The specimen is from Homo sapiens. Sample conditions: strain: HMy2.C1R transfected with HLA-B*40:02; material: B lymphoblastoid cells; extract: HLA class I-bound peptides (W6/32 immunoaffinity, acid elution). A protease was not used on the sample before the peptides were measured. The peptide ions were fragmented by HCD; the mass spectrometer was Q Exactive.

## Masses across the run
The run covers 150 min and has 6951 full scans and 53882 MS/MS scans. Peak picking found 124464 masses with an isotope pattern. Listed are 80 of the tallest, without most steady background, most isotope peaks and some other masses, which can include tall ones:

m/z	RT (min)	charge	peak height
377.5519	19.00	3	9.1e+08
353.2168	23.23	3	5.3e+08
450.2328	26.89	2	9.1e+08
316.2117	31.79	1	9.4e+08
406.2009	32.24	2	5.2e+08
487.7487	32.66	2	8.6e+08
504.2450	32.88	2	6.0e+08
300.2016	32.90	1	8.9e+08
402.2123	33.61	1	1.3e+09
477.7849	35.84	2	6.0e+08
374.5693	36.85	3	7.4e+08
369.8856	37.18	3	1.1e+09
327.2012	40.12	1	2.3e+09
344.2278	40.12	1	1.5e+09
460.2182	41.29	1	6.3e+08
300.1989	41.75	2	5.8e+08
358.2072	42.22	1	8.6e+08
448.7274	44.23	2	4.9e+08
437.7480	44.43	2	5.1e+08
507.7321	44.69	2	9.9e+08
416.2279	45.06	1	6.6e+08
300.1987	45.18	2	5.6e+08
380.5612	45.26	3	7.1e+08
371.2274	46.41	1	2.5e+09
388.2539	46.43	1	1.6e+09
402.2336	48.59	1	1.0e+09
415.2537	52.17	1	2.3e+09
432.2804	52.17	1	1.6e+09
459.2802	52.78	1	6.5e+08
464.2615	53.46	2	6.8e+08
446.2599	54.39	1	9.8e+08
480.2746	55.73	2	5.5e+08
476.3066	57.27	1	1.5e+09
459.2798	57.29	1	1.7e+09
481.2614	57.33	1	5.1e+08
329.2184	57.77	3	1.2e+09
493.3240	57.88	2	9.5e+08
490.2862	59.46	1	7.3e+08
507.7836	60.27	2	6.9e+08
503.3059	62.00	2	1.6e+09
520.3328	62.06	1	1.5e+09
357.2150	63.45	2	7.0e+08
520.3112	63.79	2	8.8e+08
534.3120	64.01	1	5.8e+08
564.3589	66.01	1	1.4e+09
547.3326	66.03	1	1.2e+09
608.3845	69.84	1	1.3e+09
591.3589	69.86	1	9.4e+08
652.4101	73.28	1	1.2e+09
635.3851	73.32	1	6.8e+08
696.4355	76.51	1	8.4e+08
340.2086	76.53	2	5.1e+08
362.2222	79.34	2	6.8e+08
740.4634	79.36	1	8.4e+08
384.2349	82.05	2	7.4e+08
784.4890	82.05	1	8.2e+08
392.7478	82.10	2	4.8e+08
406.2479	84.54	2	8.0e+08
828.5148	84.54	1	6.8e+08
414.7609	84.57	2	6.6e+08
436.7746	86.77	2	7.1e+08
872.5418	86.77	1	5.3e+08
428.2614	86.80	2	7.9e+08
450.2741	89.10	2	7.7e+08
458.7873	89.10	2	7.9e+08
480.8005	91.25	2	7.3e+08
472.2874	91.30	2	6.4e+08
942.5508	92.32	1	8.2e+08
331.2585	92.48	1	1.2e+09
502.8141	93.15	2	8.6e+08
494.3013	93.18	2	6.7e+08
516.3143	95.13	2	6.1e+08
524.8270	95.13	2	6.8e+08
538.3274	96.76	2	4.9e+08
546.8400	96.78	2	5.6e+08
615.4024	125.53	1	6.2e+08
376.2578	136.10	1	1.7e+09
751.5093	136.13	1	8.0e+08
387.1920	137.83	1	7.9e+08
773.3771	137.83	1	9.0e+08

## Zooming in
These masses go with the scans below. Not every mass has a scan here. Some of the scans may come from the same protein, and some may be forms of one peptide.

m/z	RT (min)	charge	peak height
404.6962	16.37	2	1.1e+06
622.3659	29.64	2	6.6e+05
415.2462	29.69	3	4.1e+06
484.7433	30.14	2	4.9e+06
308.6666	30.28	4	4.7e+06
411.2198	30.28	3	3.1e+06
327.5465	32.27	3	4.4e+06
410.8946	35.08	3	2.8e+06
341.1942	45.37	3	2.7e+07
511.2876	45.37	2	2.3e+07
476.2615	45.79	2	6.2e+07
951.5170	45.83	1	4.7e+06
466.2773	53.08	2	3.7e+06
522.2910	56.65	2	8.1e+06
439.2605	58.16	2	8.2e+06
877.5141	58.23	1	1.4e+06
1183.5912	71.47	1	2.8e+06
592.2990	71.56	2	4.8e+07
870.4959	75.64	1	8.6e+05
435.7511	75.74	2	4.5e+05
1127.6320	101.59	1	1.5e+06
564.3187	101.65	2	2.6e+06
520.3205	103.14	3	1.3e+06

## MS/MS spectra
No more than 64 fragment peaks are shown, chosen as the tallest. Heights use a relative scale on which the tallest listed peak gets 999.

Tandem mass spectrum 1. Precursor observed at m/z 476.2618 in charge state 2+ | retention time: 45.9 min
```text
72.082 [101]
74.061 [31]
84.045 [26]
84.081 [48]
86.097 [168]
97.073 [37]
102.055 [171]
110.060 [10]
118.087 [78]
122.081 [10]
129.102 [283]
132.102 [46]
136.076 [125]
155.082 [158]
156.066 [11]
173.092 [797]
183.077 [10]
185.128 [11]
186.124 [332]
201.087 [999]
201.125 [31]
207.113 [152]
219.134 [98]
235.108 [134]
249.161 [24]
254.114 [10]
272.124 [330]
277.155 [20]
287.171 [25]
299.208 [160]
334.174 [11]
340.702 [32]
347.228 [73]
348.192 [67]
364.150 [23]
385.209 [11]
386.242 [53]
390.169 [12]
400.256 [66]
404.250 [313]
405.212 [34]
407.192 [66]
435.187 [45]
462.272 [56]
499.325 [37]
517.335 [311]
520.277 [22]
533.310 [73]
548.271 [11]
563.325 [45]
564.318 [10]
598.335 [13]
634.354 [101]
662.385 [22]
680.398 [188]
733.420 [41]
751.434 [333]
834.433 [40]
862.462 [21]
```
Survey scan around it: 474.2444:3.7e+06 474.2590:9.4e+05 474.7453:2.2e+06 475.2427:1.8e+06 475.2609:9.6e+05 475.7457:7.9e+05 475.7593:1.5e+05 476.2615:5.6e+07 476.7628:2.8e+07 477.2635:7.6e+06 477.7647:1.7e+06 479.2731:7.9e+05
Fragment assignments: 118.087 (y1+ +V), 219.134 (y2+ +T), 347.228 (y3+ +K), 404.250 (y4+ +G), 517.335 (y5+ +L), 680.398 (y6+ +Y), 340.702 (y6++), 751.434 (y7+ +A), 201.087 (b2+ +AE), 272.124 (b3+ +A), 435.187 (b4+ +Y), 548.271 (b5+ +L), 834.433 (b8+ +GKT), 201.125 (y2-H2O+), 386.242 (y4-H2O+), 499.325 (y5-H2O+), 662.385 (y6-H2O+), 733.420 (y7-H2O+), 862.462 (y8-H2O+), 183.077 (b2-H2O+), 254.114 (b3-H2O+), 173.092 (a2+), 407.192 (a4+), 520.277 (a5+), 186.124 (int(GK)), 207.113 (int(AY-CO)), 235.108 (int(AY)), 249.161 (int(YL-CO)), 277.155 (int(YL)), 287.171 (int(GKT)), 299.208 (int(LGK)), 334.174 (int(YLG)), 348.192 (int(AYL)), 364.150 (int(EAY)), 400.256 (int(LGKT)), 405.212 (int(AYLG)), 462.272 (int(YLGK)), 72.082 (V immonium), 74.061 (T immonium), 84.045 (E-H2O immonium), 84.081 (K-NH3 immonium), 86.097 (L/I immonium), 102.055 (E immonium), 136.076 (Y immonium)
Matches: {"AEAYLGKTV": 0.99}
Source protein: Heat shock cognate 71 kDa protein (HSPA8, P11142)

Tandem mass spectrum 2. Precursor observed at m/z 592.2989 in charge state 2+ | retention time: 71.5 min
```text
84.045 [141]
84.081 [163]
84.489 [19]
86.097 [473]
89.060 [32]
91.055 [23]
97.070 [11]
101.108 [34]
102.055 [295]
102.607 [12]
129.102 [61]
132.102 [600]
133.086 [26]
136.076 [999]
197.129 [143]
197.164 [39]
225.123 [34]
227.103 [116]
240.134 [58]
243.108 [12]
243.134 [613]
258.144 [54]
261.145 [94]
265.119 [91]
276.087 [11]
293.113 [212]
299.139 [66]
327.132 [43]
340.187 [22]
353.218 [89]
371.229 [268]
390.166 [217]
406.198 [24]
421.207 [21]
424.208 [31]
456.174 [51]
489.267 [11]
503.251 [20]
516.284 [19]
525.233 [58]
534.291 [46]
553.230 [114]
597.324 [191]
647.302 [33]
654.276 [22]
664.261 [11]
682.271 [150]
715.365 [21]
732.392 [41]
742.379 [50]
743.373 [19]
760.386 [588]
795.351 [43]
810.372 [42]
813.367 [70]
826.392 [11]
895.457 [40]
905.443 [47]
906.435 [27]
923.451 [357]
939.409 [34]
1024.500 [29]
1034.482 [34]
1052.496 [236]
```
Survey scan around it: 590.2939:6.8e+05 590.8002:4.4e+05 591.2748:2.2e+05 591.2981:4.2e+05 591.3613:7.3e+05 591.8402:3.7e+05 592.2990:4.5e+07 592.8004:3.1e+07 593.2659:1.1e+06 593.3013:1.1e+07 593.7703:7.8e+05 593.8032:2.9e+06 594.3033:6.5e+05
Fragment assignments: 132.102 (y1+ +L), 261.145 (y2+ +E), 424.208 (y3+ +Y), 813.367 (y6+ +PEY), 258.144 (b2+ +KE), 371.229 (b3+ +L), 597.324 (b5+ +PE), 760.386 (b6+ +Y), 923.451 (b7+ +Y), 1052.496 (b8+ +E), 243.134 (y2-H2O+), 406.198 (y3-H2O+), 795.351 (y6-H2O+), 240.134 (b2-H2O+), 353.218 (b3-H2O+), 742.379 (b6-H2O+), 905.443 (b7-H2O+), 1034.482 (b8-H2O+), 101.108 (a1+), 732.392 (a6+), 895.457 (a7+), 1024.500 (a8+), 227.103 (int(PE)), 265.119 (int(EY-CO)), 293.113 (int(EY)), 299.139 (int(YY-CO)), 327.132 (int(YY)), 340.187 (int(ELP)), 390.166 (int(PEY)), 456.174 (int(EYY)), 503.251 (int(LPEY)), 553.230 (int(PEYY)), 682.271 (int(PEYYE)), 84.045 (E-H2O immonium), 84.081 (K-NH3 immonium), 86.097 (L/I immonium), 102.055 (E immonium), 136.076 (Y immonium)
Matches: {"KELPEYYEL": 0.99}
Source protein: SWI/SNF-related matrix-associated actin-dependent regulator of chromatin subfamily A member 4 (SMARCA4, P51532) (or a close relative)

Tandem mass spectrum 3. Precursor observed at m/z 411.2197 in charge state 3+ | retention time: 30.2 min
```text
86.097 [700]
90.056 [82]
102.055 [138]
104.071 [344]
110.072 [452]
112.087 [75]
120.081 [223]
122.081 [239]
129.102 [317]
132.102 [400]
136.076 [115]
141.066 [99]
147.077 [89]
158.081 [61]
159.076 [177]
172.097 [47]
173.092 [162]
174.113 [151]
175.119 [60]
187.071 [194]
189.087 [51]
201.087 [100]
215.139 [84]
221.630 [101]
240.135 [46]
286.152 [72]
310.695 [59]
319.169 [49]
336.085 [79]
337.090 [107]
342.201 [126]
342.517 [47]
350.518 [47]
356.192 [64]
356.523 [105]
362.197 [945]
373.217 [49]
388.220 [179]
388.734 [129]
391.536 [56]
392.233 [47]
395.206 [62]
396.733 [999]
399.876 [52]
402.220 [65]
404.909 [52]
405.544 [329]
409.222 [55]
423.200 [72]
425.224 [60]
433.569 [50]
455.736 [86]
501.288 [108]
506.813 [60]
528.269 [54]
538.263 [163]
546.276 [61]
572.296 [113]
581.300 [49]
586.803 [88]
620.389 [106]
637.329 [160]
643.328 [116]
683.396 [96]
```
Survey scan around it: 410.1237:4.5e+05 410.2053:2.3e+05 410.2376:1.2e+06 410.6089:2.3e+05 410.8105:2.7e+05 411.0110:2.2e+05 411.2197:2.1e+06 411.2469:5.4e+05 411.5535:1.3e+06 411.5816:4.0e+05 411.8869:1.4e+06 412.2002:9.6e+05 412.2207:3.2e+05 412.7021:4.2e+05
Fragment assignments: 546.276 (y4+), 643.328 (y5+ +P), 286.152 (b2+ +RE), 221.630 (b3++ +R), 455.736 (b7++), 528.269 (y4-H2O+), 425.224 (b3-NH3+), 572.296 (b4-NH3+), 405.544 (precursor-NH3+++), 102.055 (E immonium), 110.072 (H immonium), 112.087 (R-NH3 immonium), 120.081 (F immonium)
Matches: {"RERFPSHRF": 0.99}
Source protein: Inositol monophosphatase 2 (IMPA2, O14732)

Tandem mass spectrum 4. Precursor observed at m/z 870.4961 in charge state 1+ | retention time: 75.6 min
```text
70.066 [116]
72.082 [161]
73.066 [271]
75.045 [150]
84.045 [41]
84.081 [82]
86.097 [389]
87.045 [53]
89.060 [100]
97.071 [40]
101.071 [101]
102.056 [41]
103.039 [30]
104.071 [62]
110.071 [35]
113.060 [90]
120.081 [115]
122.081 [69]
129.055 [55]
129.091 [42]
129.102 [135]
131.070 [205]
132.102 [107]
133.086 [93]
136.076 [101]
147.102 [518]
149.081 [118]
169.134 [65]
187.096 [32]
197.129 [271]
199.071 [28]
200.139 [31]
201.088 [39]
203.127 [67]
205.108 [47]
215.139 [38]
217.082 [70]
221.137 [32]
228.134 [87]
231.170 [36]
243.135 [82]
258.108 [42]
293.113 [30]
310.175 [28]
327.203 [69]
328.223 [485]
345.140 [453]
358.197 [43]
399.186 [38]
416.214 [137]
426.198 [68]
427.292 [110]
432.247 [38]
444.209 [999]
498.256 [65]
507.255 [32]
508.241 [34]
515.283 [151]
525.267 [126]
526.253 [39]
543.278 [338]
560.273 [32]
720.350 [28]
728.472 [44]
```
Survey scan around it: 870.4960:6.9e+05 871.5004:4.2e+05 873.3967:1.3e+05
Fragment assignments: 132.102 (y1+ +L), 231.170 (y2+ +V), 328.223 (y3+ +P), 427.292 (y4+ +V), 217.082 (b2+ +SE), 345.140 (b3+ +Q), 444.209 (b4+ +V), 543.278 (b5+ +V), 426.198 (b4-H2O+), 525.267 (b5-H2O+), 526.253 (b5-NH3+), 416.214 (a4+), 515.283 (a5+), 169.134 (int(VP-CO)), 197.129 (int(VP)), 200.139 (int(QV-CO)), 228.134 (int(QV)), 258.108 (int(EQ)), 327.203 (int(QVV)), 70.066 (P immonium), 72.082 (V immonium), 84.045 (E-H2O immonium), 86.097 (L/I immonium), 101.071 (Q immonium), 102.056 (E immonium)
Matches: {"SEQVVPVL": 0.99}
Source protein: Multidrug resistance-associated protein 1 (ABCC1, P33527)

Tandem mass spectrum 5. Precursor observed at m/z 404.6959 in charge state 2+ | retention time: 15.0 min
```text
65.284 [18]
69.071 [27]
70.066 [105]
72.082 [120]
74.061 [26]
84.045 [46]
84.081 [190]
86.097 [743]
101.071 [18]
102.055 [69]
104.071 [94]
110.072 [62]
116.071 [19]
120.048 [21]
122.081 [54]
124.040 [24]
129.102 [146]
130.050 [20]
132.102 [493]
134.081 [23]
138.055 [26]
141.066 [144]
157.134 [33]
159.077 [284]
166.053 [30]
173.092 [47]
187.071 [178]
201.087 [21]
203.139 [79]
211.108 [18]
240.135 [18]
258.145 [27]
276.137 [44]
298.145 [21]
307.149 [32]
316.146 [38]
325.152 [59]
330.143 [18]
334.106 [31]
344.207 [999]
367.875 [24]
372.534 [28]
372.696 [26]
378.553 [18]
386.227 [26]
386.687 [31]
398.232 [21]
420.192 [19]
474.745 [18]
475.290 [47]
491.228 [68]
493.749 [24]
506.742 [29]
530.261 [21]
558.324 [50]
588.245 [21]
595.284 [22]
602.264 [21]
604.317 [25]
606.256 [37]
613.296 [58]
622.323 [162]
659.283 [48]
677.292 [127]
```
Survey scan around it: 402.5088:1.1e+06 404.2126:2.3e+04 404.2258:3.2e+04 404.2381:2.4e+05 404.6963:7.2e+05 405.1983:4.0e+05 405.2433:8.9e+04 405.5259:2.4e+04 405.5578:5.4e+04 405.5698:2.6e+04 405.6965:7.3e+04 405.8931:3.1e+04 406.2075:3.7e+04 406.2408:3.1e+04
Fragment assignments: 132.102 (y1+ +I), 203.139 (y2+ +A), 475.290 (y5+ +KGS), 622.323 (y6+ +M[+15.9949]), 187.071 (b2+ +GE), 334.106 (b3+ +M[+15.9949]), 606.256 (b6+ +KGS), 677.292 (b7+ +A), 558.324 (y6-CH4SO+), 604.317 (y6-H2O+), 588.245 (b6-H2O+), 613.296 (b7-CH4SO+), 659.283 (b7-H2O+), 330.143 (b7-H2O++), 159.077 (a2+), 372.696 (precursor-CH4SO++), 276.137 (int(M[+15.9949]K)), 420.192 (int(M[+15.9949]KGS)), 84.045 (E-H2O immonium), 84.081 (K-NH3 immonium), 86.097 (L/I immonium), 102.055 (E immonium)
Matches: {"GEM[+15.9949]KGSAI": 0.99}
Source protein: Large ribosomal subunit protein uL14 (RPL23, P62829)

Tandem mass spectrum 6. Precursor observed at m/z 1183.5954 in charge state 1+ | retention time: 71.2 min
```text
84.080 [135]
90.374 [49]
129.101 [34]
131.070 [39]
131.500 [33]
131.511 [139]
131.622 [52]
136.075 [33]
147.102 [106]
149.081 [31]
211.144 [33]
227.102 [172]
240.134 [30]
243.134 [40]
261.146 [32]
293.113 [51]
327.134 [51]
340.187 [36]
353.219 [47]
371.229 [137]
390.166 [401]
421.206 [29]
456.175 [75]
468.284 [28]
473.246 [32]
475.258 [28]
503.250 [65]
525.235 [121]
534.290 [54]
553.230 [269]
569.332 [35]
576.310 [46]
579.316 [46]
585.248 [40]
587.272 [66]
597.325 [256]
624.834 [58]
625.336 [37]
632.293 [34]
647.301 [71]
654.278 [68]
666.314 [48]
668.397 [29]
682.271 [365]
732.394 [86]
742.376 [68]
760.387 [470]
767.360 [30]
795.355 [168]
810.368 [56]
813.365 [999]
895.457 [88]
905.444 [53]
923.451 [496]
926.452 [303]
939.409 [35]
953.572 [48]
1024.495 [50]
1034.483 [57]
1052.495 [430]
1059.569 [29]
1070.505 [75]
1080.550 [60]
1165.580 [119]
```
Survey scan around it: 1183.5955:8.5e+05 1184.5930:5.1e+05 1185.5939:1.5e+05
Same neutral mass as scan 2, at another charge and at about the same time. Recurring here: scan 2's b3+, b5+, b6+, b7+, b8+, y2+ and y6+.
Fragment assignments: 261.146 (y2+ +EL), 587.272 (y4+ +YY), 813.365 (y6+ +PE), 926.452 (y7+ +L), 371.229 (b3+ +KEL), 468.284 (b4+ +P), 597.325 (b5+ +E), 760.387 (b6+ +Y), 923.451 (b7+ +Y), 1052.495 (b8+ +E), 243.134 (y2-H2O+), 795.355 (y6-H2O+), 579.316 (b5-H2O+), 742.376 (b6-H2O+), 905.444 (b7-H2O+), 1034.483 (b8-H2O+), 569.332 (a5+), 732.394 (a6+), 895.457 (a7+), 1024.495 (a8+), 1165.580 (precursor-H2O+), 211.144 (int(LP)), 227.102 (int(PE)), 293.113 (int(EY)), 327.134 (int(YY)), 340.187 (int(ELP)), 390.166 (int(PEY)), 456.175 (int(EYY)), 503.250 (int(LPEY)), 553.230 (int(PEYY)), 682.271 (int(PEYYE)), 84.080 (K-NH3 immonium), 136.075 (Y immonium)
Matches: {"KELPEYYEL": 0.90}
Source protein: SWI/SNF-related matrix-associated actin-dependent regulator of chromatin subfamily A member 4 (SMARCA4, P51532) (or a close relative)

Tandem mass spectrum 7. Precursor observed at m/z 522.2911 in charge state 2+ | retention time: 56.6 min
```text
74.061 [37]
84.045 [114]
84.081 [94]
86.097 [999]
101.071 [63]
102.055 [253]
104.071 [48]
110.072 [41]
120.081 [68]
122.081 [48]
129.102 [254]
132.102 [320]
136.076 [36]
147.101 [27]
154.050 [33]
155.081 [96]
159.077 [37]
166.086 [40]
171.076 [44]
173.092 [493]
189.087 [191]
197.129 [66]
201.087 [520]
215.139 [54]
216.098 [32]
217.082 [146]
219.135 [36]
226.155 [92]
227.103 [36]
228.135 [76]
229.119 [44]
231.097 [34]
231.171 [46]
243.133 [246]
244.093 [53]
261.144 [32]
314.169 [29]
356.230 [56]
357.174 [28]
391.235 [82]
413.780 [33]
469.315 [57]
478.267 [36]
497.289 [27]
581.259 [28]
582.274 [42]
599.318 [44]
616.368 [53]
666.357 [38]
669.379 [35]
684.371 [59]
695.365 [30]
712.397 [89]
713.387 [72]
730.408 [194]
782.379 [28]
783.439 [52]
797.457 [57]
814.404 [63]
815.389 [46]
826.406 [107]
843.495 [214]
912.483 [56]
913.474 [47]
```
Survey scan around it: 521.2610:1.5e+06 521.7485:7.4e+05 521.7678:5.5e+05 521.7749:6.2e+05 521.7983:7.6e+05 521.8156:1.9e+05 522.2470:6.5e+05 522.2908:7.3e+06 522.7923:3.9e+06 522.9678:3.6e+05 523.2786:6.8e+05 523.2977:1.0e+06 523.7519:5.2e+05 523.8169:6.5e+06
Fragment assignments: 132.102 (y1+ +L), 261.144 (y2+ +E), 616.368 (y5+ +KLN), 730.408 (y6+ +N), 843.495 (y7+ +I), 201.087 (b2+ +AE), 314.169 (b3+ +I), 783.439 (b7+), 912.483 (b8+ +E), 243.133 (y2-H2O+), 357.174 (y3-H2O+), 712.397 (y6-H2O+), 713.387 (y6-NH3+), 173.092 (a2+), 216.098 (int(NE-CO)), 228.135 (int(IN)), 244.093 (int(NE)), 356.230 (int(INK)), 469.315 (int(INKL)), 84.045 (E-H2O immonium), 84.081 (K-NH3 immonium), 86.097 (L/I immonium), 102.055 (E immonium)
Matches: {"AEINKLNEL": 0.99}
Source protein: GRIP and coiled-coil domain-containing protein 2 (GCC2, Q8IWJ2)

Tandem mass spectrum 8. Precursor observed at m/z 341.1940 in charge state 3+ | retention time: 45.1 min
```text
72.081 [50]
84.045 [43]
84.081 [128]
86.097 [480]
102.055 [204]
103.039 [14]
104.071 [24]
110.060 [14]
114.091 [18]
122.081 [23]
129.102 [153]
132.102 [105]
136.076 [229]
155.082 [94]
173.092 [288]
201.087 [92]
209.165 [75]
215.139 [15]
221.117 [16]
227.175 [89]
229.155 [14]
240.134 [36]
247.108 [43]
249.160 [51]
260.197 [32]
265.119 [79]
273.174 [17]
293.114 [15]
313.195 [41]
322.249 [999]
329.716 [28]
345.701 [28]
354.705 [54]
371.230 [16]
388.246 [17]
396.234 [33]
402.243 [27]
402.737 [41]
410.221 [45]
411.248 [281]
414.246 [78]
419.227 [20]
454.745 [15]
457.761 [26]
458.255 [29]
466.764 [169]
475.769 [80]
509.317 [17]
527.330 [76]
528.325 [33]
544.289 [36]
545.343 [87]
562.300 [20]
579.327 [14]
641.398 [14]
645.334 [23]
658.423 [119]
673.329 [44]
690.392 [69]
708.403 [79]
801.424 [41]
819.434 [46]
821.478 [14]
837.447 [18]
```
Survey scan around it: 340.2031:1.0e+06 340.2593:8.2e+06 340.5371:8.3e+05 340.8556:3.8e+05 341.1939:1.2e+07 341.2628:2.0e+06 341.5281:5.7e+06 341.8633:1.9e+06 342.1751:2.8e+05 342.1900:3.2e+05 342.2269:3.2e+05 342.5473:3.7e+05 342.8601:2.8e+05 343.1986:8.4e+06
Fragment assignments: 132.102 (y1+ +L), 260.197 (y2+ +K), 545.343 (y4+ +RE), 273.174 (y4++), 658.423 (y5+ +L), 329.716 (y5++), 411.248 (y6++ +Y), 475.769 (y7++ +E), 201.087 (b2+ +AE), 114.091 (y1-H2O+), 371.230 (y3-H2O+), 527.330 (y4-H2O+), 641.398 (y5-NH3+), 402.243 (y6-H2O++), 402.737 (y6-NH3++), 466.764 (y7-H2O++), 173.092 (a2+), 265.119 (int(EY-CO)), 293.114 (int(EY)), 396.234 (int(REK-H2O)), 414.246 (int(REK)), 562.300 (int(EYLR)), 84.045 (E-H2O immonium), 84.081 (K-NH3 immonium), 86.097 (L/I immonium), 102.055 (E immonium), 136.076 (Y immonium)
Matches: {"AEYLREKL": 0.99}
Source protein: BolA-like protein 2 (BOLA2, Q9H3K6)

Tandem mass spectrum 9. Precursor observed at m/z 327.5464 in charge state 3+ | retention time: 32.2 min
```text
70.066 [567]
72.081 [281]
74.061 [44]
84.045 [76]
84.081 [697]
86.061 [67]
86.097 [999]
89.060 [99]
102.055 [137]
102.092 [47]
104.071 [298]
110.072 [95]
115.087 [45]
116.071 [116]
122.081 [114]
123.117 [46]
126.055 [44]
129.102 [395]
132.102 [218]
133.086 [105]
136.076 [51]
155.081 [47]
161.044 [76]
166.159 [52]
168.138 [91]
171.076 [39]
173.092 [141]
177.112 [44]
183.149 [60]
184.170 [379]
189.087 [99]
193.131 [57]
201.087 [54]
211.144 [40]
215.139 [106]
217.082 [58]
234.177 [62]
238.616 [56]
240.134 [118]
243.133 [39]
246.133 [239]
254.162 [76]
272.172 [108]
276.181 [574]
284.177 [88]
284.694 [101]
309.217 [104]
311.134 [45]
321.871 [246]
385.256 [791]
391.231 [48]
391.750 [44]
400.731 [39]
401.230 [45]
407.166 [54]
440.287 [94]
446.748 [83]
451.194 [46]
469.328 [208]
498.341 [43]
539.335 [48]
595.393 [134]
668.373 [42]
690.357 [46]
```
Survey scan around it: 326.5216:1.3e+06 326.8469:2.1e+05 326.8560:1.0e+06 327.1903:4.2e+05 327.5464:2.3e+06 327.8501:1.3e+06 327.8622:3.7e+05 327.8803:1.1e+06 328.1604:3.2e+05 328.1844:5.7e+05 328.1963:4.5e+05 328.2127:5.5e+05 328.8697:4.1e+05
Fragment assignments: 132.102 (y1+ +L), 385.256 (y3+ +PR), 193.131 (y3++), 498.341 (y4+ +L), 595.393 (y5+ +P), 240.134 (b2-H2O+), 321.871 (precursor-NH3+++), 70.066 (P immonium), 84.045 (E-H2O immonium), 84.081 (K-NH3 immonium), 86.097 (L/I immonium), 102.055 (E immonium)
Matches: {"KEKPLPRL": 0.99}
Source protein: Transmembrane protein 128 (TMEM128, Q5BJH2)

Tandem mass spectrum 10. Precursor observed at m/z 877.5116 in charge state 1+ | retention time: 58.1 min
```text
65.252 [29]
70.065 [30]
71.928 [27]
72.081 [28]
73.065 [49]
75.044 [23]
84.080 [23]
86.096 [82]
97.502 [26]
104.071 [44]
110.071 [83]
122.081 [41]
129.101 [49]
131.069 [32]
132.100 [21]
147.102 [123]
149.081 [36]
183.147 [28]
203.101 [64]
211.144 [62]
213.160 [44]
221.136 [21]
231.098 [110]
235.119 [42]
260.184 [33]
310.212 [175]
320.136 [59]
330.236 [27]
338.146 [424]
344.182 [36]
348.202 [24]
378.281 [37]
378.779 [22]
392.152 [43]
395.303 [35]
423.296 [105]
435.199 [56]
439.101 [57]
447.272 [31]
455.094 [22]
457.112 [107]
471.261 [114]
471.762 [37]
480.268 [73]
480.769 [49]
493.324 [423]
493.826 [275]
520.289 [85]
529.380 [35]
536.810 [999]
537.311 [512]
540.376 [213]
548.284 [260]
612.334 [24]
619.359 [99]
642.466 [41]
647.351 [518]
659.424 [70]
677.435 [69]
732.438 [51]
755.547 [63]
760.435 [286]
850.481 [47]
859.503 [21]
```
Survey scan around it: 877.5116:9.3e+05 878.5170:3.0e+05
Fragment assignments: 330.236 (y3+ +VIV), 540.376 (y5+ +PI), 677.435 (y6+ +H), 338.146 (b3+ +AEH), 435.199 (b4+ +P), 548.284 (b5+ +I), 647.351 (b6+ +V), 760.435 (b7+ +I), 213.160 (y2-H2O+), 520.289 (a5+), 619.359 (a6+), 732.438 (a7+), 859.503 (precursor-H2O+), 310.212 (int(PIV)), 348.202 (int(HPI)), 423.296 (int(PIVI)), 447.272 (int(HPIV)), 70.065 (P immonium), 72.081 (V immonium), 86.096 (L/I immonium), 110.071 (H immonium)
Matches: {"AEHPIVIV": 0.99}
Source protein: Probable ATP-dependent RNA helicase DHX37 (DHX37, Q8IY37)

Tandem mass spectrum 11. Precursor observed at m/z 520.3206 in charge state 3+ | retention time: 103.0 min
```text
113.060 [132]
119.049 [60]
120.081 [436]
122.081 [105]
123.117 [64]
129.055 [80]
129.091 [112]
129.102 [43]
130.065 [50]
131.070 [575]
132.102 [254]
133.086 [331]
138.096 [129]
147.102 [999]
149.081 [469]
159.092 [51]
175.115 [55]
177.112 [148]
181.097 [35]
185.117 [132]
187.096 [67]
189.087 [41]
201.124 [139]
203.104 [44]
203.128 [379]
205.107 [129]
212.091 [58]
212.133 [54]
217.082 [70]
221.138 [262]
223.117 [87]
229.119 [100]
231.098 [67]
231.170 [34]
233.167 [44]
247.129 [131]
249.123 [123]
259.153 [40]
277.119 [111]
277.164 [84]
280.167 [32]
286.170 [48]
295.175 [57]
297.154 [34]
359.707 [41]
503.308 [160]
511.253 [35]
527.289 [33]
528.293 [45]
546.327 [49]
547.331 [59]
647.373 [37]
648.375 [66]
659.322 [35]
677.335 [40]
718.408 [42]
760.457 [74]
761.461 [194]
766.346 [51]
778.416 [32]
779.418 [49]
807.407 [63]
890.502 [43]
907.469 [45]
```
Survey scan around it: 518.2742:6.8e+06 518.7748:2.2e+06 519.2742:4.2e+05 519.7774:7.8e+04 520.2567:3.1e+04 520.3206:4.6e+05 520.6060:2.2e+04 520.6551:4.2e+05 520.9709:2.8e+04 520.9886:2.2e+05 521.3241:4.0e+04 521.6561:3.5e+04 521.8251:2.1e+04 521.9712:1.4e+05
Fragment assignments: nothing assigned
Matches: no peptide assigned

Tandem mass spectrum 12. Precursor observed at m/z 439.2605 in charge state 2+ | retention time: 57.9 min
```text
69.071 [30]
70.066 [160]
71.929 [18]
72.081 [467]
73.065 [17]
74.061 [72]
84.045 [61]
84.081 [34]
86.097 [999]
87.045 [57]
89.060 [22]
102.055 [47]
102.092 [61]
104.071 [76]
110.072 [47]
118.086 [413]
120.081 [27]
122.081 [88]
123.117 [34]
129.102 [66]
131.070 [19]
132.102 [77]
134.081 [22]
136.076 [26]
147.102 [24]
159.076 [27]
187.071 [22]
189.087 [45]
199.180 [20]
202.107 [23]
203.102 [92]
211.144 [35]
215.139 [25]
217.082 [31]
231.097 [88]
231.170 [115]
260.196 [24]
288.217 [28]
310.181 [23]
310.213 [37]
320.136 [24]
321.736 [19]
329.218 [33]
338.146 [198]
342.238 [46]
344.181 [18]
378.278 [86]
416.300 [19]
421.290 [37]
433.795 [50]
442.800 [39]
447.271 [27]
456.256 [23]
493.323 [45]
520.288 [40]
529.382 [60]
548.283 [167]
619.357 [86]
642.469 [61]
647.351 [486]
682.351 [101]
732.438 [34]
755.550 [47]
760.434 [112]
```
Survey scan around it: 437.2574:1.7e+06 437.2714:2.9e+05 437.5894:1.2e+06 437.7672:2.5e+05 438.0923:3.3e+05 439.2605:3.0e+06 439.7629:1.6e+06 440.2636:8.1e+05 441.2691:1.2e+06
Same neutral mass as scan 10, in a different charge state and at about the same time. The peaks in common include that scan's b3+, b5+, b6+ and b7+.
Fragment assignments: 118.086 (y1+ +V), 231.170 (y2+ +I), 338.146 (b3+ +AEH), 548.283 (b5+ +PI), 647.351 (b6+ +V), 760.434 (b7+ +I), 320.136 (b3-H2O+), 520.288 (a5+), 619.357 (a6+), 732.438 (a7+), 211.144 (int(PI)), 310.213 (int(PIV)), 447.271 (int(HPIV)), 70.066 (P immonium), 72.081 (V immonium), 84.045 (E-H2O immonium), 86.097 (L/I immonium), 102.055 (E immonium), 110.072 (H immonium)
Matches: {"AEHPIVIV": 0.90}
Source protein: Probable ATP-dependent RNA helicase DHX37 (DHX37, Q8IY37)

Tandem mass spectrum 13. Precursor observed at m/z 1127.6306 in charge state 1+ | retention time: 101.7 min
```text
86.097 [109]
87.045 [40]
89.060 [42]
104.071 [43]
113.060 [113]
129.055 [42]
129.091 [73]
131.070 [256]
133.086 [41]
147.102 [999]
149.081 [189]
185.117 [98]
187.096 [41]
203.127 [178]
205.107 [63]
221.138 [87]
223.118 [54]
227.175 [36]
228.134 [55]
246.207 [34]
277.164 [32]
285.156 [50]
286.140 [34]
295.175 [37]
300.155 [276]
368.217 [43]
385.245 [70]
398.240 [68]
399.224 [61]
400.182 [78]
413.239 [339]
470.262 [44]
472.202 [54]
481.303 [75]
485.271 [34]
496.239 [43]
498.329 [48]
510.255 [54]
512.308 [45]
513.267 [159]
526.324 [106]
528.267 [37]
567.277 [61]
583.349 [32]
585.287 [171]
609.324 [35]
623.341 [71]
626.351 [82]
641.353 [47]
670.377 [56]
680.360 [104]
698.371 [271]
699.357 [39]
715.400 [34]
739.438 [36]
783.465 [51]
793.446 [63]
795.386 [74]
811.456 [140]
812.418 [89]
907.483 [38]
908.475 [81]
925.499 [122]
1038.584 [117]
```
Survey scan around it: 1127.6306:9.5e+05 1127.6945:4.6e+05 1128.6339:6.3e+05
Fragment assignments: 715.400 (y7+), 300.155 (b3+ +GEI), 413.239 (b4+ +I), 526.324 (b5+ +I), 641.353 (b6+ +D), 698.371 (b7+ +G), 811.456 (b8+ +I), 925.499 (b9+ +N), 1038.584 (b10+ +I), 470.262 (y5-NH3+), 585.287 (y6-NH3+), 623.341 (b6-H2O+), 680.360 (b7-H2O+), 793.446 (b8-H2O+), 907.483 (b9-H2O+), 908.475 (b9-NH3+), 385.245 (a4+), 498.329 (a5+), 670.377 (a7+), 783.465 (a8+), 285.156 (int(GIN)), 286.140 (int(IDG)), 398.240 (int(GINI)), 399.224 (int(IIDG)), 400.182 (int(DGIN)), 86.097 (L/I immonium)
Matches: {"GEIIIDGINIA": 0.99}
Source protein: Multidrug resistance-associated protein 1 (ABCC1, P33527)

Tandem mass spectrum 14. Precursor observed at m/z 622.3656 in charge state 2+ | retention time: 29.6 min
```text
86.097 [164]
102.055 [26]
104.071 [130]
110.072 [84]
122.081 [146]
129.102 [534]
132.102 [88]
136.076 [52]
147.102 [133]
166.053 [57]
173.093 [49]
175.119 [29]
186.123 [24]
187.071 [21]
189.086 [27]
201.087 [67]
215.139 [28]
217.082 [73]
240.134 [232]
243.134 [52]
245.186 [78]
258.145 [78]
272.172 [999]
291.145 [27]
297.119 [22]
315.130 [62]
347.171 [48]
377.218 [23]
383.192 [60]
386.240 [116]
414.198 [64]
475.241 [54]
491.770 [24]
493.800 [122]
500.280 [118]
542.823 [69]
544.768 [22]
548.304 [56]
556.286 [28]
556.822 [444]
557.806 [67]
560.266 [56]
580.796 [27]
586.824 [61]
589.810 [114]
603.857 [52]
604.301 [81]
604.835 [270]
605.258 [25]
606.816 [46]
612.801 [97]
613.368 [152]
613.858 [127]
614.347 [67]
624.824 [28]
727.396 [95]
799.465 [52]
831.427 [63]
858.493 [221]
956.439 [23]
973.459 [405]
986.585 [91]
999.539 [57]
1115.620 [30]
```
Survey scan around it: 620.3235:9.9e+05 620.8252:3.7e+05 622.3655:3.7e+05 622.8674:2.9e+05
Fragment assignments: 132.102 (y1+ +L), 245.186 (y2+ +L), 858.493 (y8+), 986.585 (y9+ +K), 493.800 (y9++), 1115.620 (y10+ +E), 258.145 (b2+ +KE), 386.240 (b3+ +K), 799.465 (b7+), 999.539 (b9+ +AE), 500.280 (b9++), 556.822 (b10++ +L), 240.134 (b2-H2O+), 491.770 (b9-NH3++), 548.304 (b10-NH3++), 613.368 (precursor-H2O++), 613.858 (precursor-NH3++), 86.097 (L/I immonium), 102.055 (E immonium)
Matches: {"KEKPTSKAELL": 0.98}
Source protein: EF-hand calcium-binding domain-containing protein 7 (EFCAB7, A8K855)

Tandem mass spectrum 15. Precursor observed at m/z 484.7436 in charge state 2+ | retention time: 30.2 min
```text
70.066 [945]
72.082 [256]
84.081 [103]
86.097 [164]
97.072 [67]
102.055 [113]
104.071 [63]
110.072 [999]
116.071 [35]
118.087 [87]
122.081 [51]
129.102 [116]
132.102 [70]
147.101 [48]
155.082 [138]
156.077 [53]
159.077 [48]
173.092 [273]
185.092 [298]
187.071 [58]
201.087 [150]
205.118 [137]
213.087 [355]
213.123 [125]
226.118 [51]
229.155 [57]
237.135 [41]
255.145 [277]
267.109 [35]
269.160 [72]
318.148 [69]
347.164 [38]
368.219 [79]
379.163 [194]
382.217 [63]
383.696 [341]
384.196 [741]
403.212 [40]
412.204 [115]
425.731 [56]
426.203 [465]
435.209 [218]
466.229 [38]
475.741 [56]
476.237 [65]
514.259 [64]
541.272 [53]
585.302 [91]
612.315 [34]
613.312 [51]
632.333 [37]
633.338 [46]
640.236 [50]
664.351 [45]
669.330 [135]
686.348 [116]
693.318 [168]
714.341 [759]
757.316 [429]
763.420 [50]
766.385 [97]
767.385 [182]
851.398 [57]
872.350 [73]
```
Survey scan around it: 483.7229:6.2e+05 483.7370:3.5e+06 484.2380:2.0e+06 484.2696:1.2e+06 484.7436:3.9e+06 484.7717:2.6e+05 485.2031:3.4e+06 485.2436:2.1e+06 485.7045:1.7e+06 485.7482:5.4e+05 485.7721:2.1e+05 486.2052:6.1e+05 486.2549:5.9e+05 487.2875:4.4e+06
Fragment assignments: 118.087 (y1+ +V), 255.145 (y2+ +H), 514.259 (b4+), 585.302 (b5+ +A), 714.341 (b6+ +E), 851.398 (b7+ +H), 426.203 (b7++), 237.135 (y2-H2O+), 686.348 (a6+), 475.741 (precursor-H2O++), 476.237 (precursor-NH3++), 72.082 (V immonium), 86.097 (L/I immonium), 102.055 (E immonium), 110.072 (H immonium)
Matches: {"RDLEAEHV": 0.55, "none of these": 0.45}
Source protein: BolA-like protein 2 (BOLA2, Q9H3K6), if the peptide is right

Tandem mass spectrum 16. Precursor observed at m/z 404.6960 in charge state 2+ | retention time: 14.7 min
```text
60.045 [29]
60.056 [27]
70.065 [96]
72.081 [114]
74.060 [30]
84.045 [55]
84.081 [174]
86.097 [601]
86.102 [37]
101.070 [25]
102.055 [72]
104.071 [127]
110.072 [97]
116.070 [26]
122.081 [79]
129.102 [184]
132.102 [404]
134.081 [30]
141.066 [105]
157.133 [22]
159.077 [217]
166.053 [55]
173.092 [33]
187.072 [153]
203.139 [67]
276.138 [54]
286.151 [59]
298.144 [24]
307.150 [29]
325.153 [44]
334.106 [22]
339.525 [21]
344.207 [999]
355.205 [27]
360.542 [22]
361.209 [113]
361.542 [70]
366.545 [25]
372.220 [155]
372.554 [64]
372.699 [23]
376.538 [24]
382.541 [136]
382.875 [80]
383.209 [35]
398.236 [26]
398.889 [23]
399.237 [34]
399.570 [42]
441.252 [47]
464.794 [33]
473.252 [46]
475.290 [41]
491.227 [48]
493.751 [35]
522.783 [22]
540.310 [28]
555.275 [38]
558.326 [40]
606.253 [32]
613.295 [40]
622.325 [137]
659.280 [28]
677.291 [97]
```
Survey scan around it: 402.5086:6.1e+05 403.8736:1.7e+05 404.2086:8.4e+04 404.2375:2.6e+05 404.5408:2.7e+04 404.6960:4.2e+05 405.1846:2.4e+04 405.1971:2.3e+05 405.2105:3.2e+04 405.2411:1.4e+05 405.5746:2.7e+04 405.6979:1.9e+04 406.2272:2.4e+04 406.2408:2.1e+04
The same precursor as scan 5 and at about the same time. The peaks in common include scan 5's b2+, b3+, b6+, b7+, y1+, y2+, y5+ and y6+.
Fragment assignments: 132.102 (y1+ +I), 203.139 (y2+ +A), 475.290 (y5+ +KGS), 622.325 (y6+ +M[+15.9949]), 187.072 (b2+ +GE), 334.106 (b3+ +M[+15.9949]), 606.253 (b6+ +KGS), 677.291 (b7+ +A), 558.326 (y6-CH4SO+), 613.295 (b7-CH4SO+), 659.280 (b7-H2O+), 159.077 (a2+), 372.699 (precursor-CH4SO++), 60.045 (S immonium), 84.045 (E-H2O immonium), 84.081 (K-NH3 immonium), 86.097 (L/I immonium), 102.055 (E immonium)
Matches: {"GEM[+15.9949]KGSAI": 0.90}
Source protein: Large ribosomal subunit protein uL14 (RPL23, P62829)

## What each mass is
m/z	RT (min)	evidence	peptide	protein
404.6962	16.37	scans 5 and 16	GEM[+15.9949]KGSAI	RPL23
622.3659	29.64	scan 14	KEKPTSKAELL	EFCAB7
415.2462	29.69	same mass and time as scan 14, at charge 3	KEKPTSKAELL	EFCAB7
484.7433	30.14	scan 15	RDLEAEHV (uncertain)	BOLA2, if the peptide is right
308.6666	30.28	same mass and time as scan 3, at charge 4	RERFPSHRF	IMPA2
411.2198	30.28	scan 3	RERFPSHRF	IMPA2
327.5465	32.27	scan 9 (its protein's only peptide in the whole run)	KEKPLPRL	TMEM128 (rests on one peptide)
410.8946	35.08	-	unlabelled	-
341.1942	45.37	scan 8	AEYLREKL	BOLA2
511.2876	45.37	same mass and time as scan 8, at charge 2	AEYLREKL	BOLA2
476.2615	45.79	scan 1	AEAYLGKTV	HSPA8
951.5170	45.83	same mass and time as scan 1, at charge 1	AEAYLGKTV	HSPA8
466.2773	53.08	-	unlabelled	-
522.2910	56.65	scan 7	AEINKLNEL	GCC2
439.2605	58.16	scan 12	AEHPIVIV	DHX37
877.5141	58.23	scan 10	AEHPIVIV	DHX37
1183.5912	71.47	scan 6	KELPEYYEL	SMARCA4 (or a close relative)
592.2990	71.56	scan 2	KELPEYYEL	SMARCA4 (or a close relative)
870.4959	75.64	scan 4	SEQVVPVL	ABCC1
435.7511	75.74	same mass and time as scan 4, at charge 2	SEQVVPVL	ABCC1
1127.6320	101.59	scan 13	GEIIIDGINIA	ABCC1
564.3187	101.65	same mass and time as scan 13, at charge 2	GEIIIDGINIA	ABCC1
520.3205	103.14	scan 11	unlabelled	-

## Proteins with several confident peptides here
- Scans 4 and 13: 2 peptides of Multidrug resistance-associated protein 1 (ABCC1, P33527). These scans cover residues 250-257 and 1349-1359 of its 1531 residues.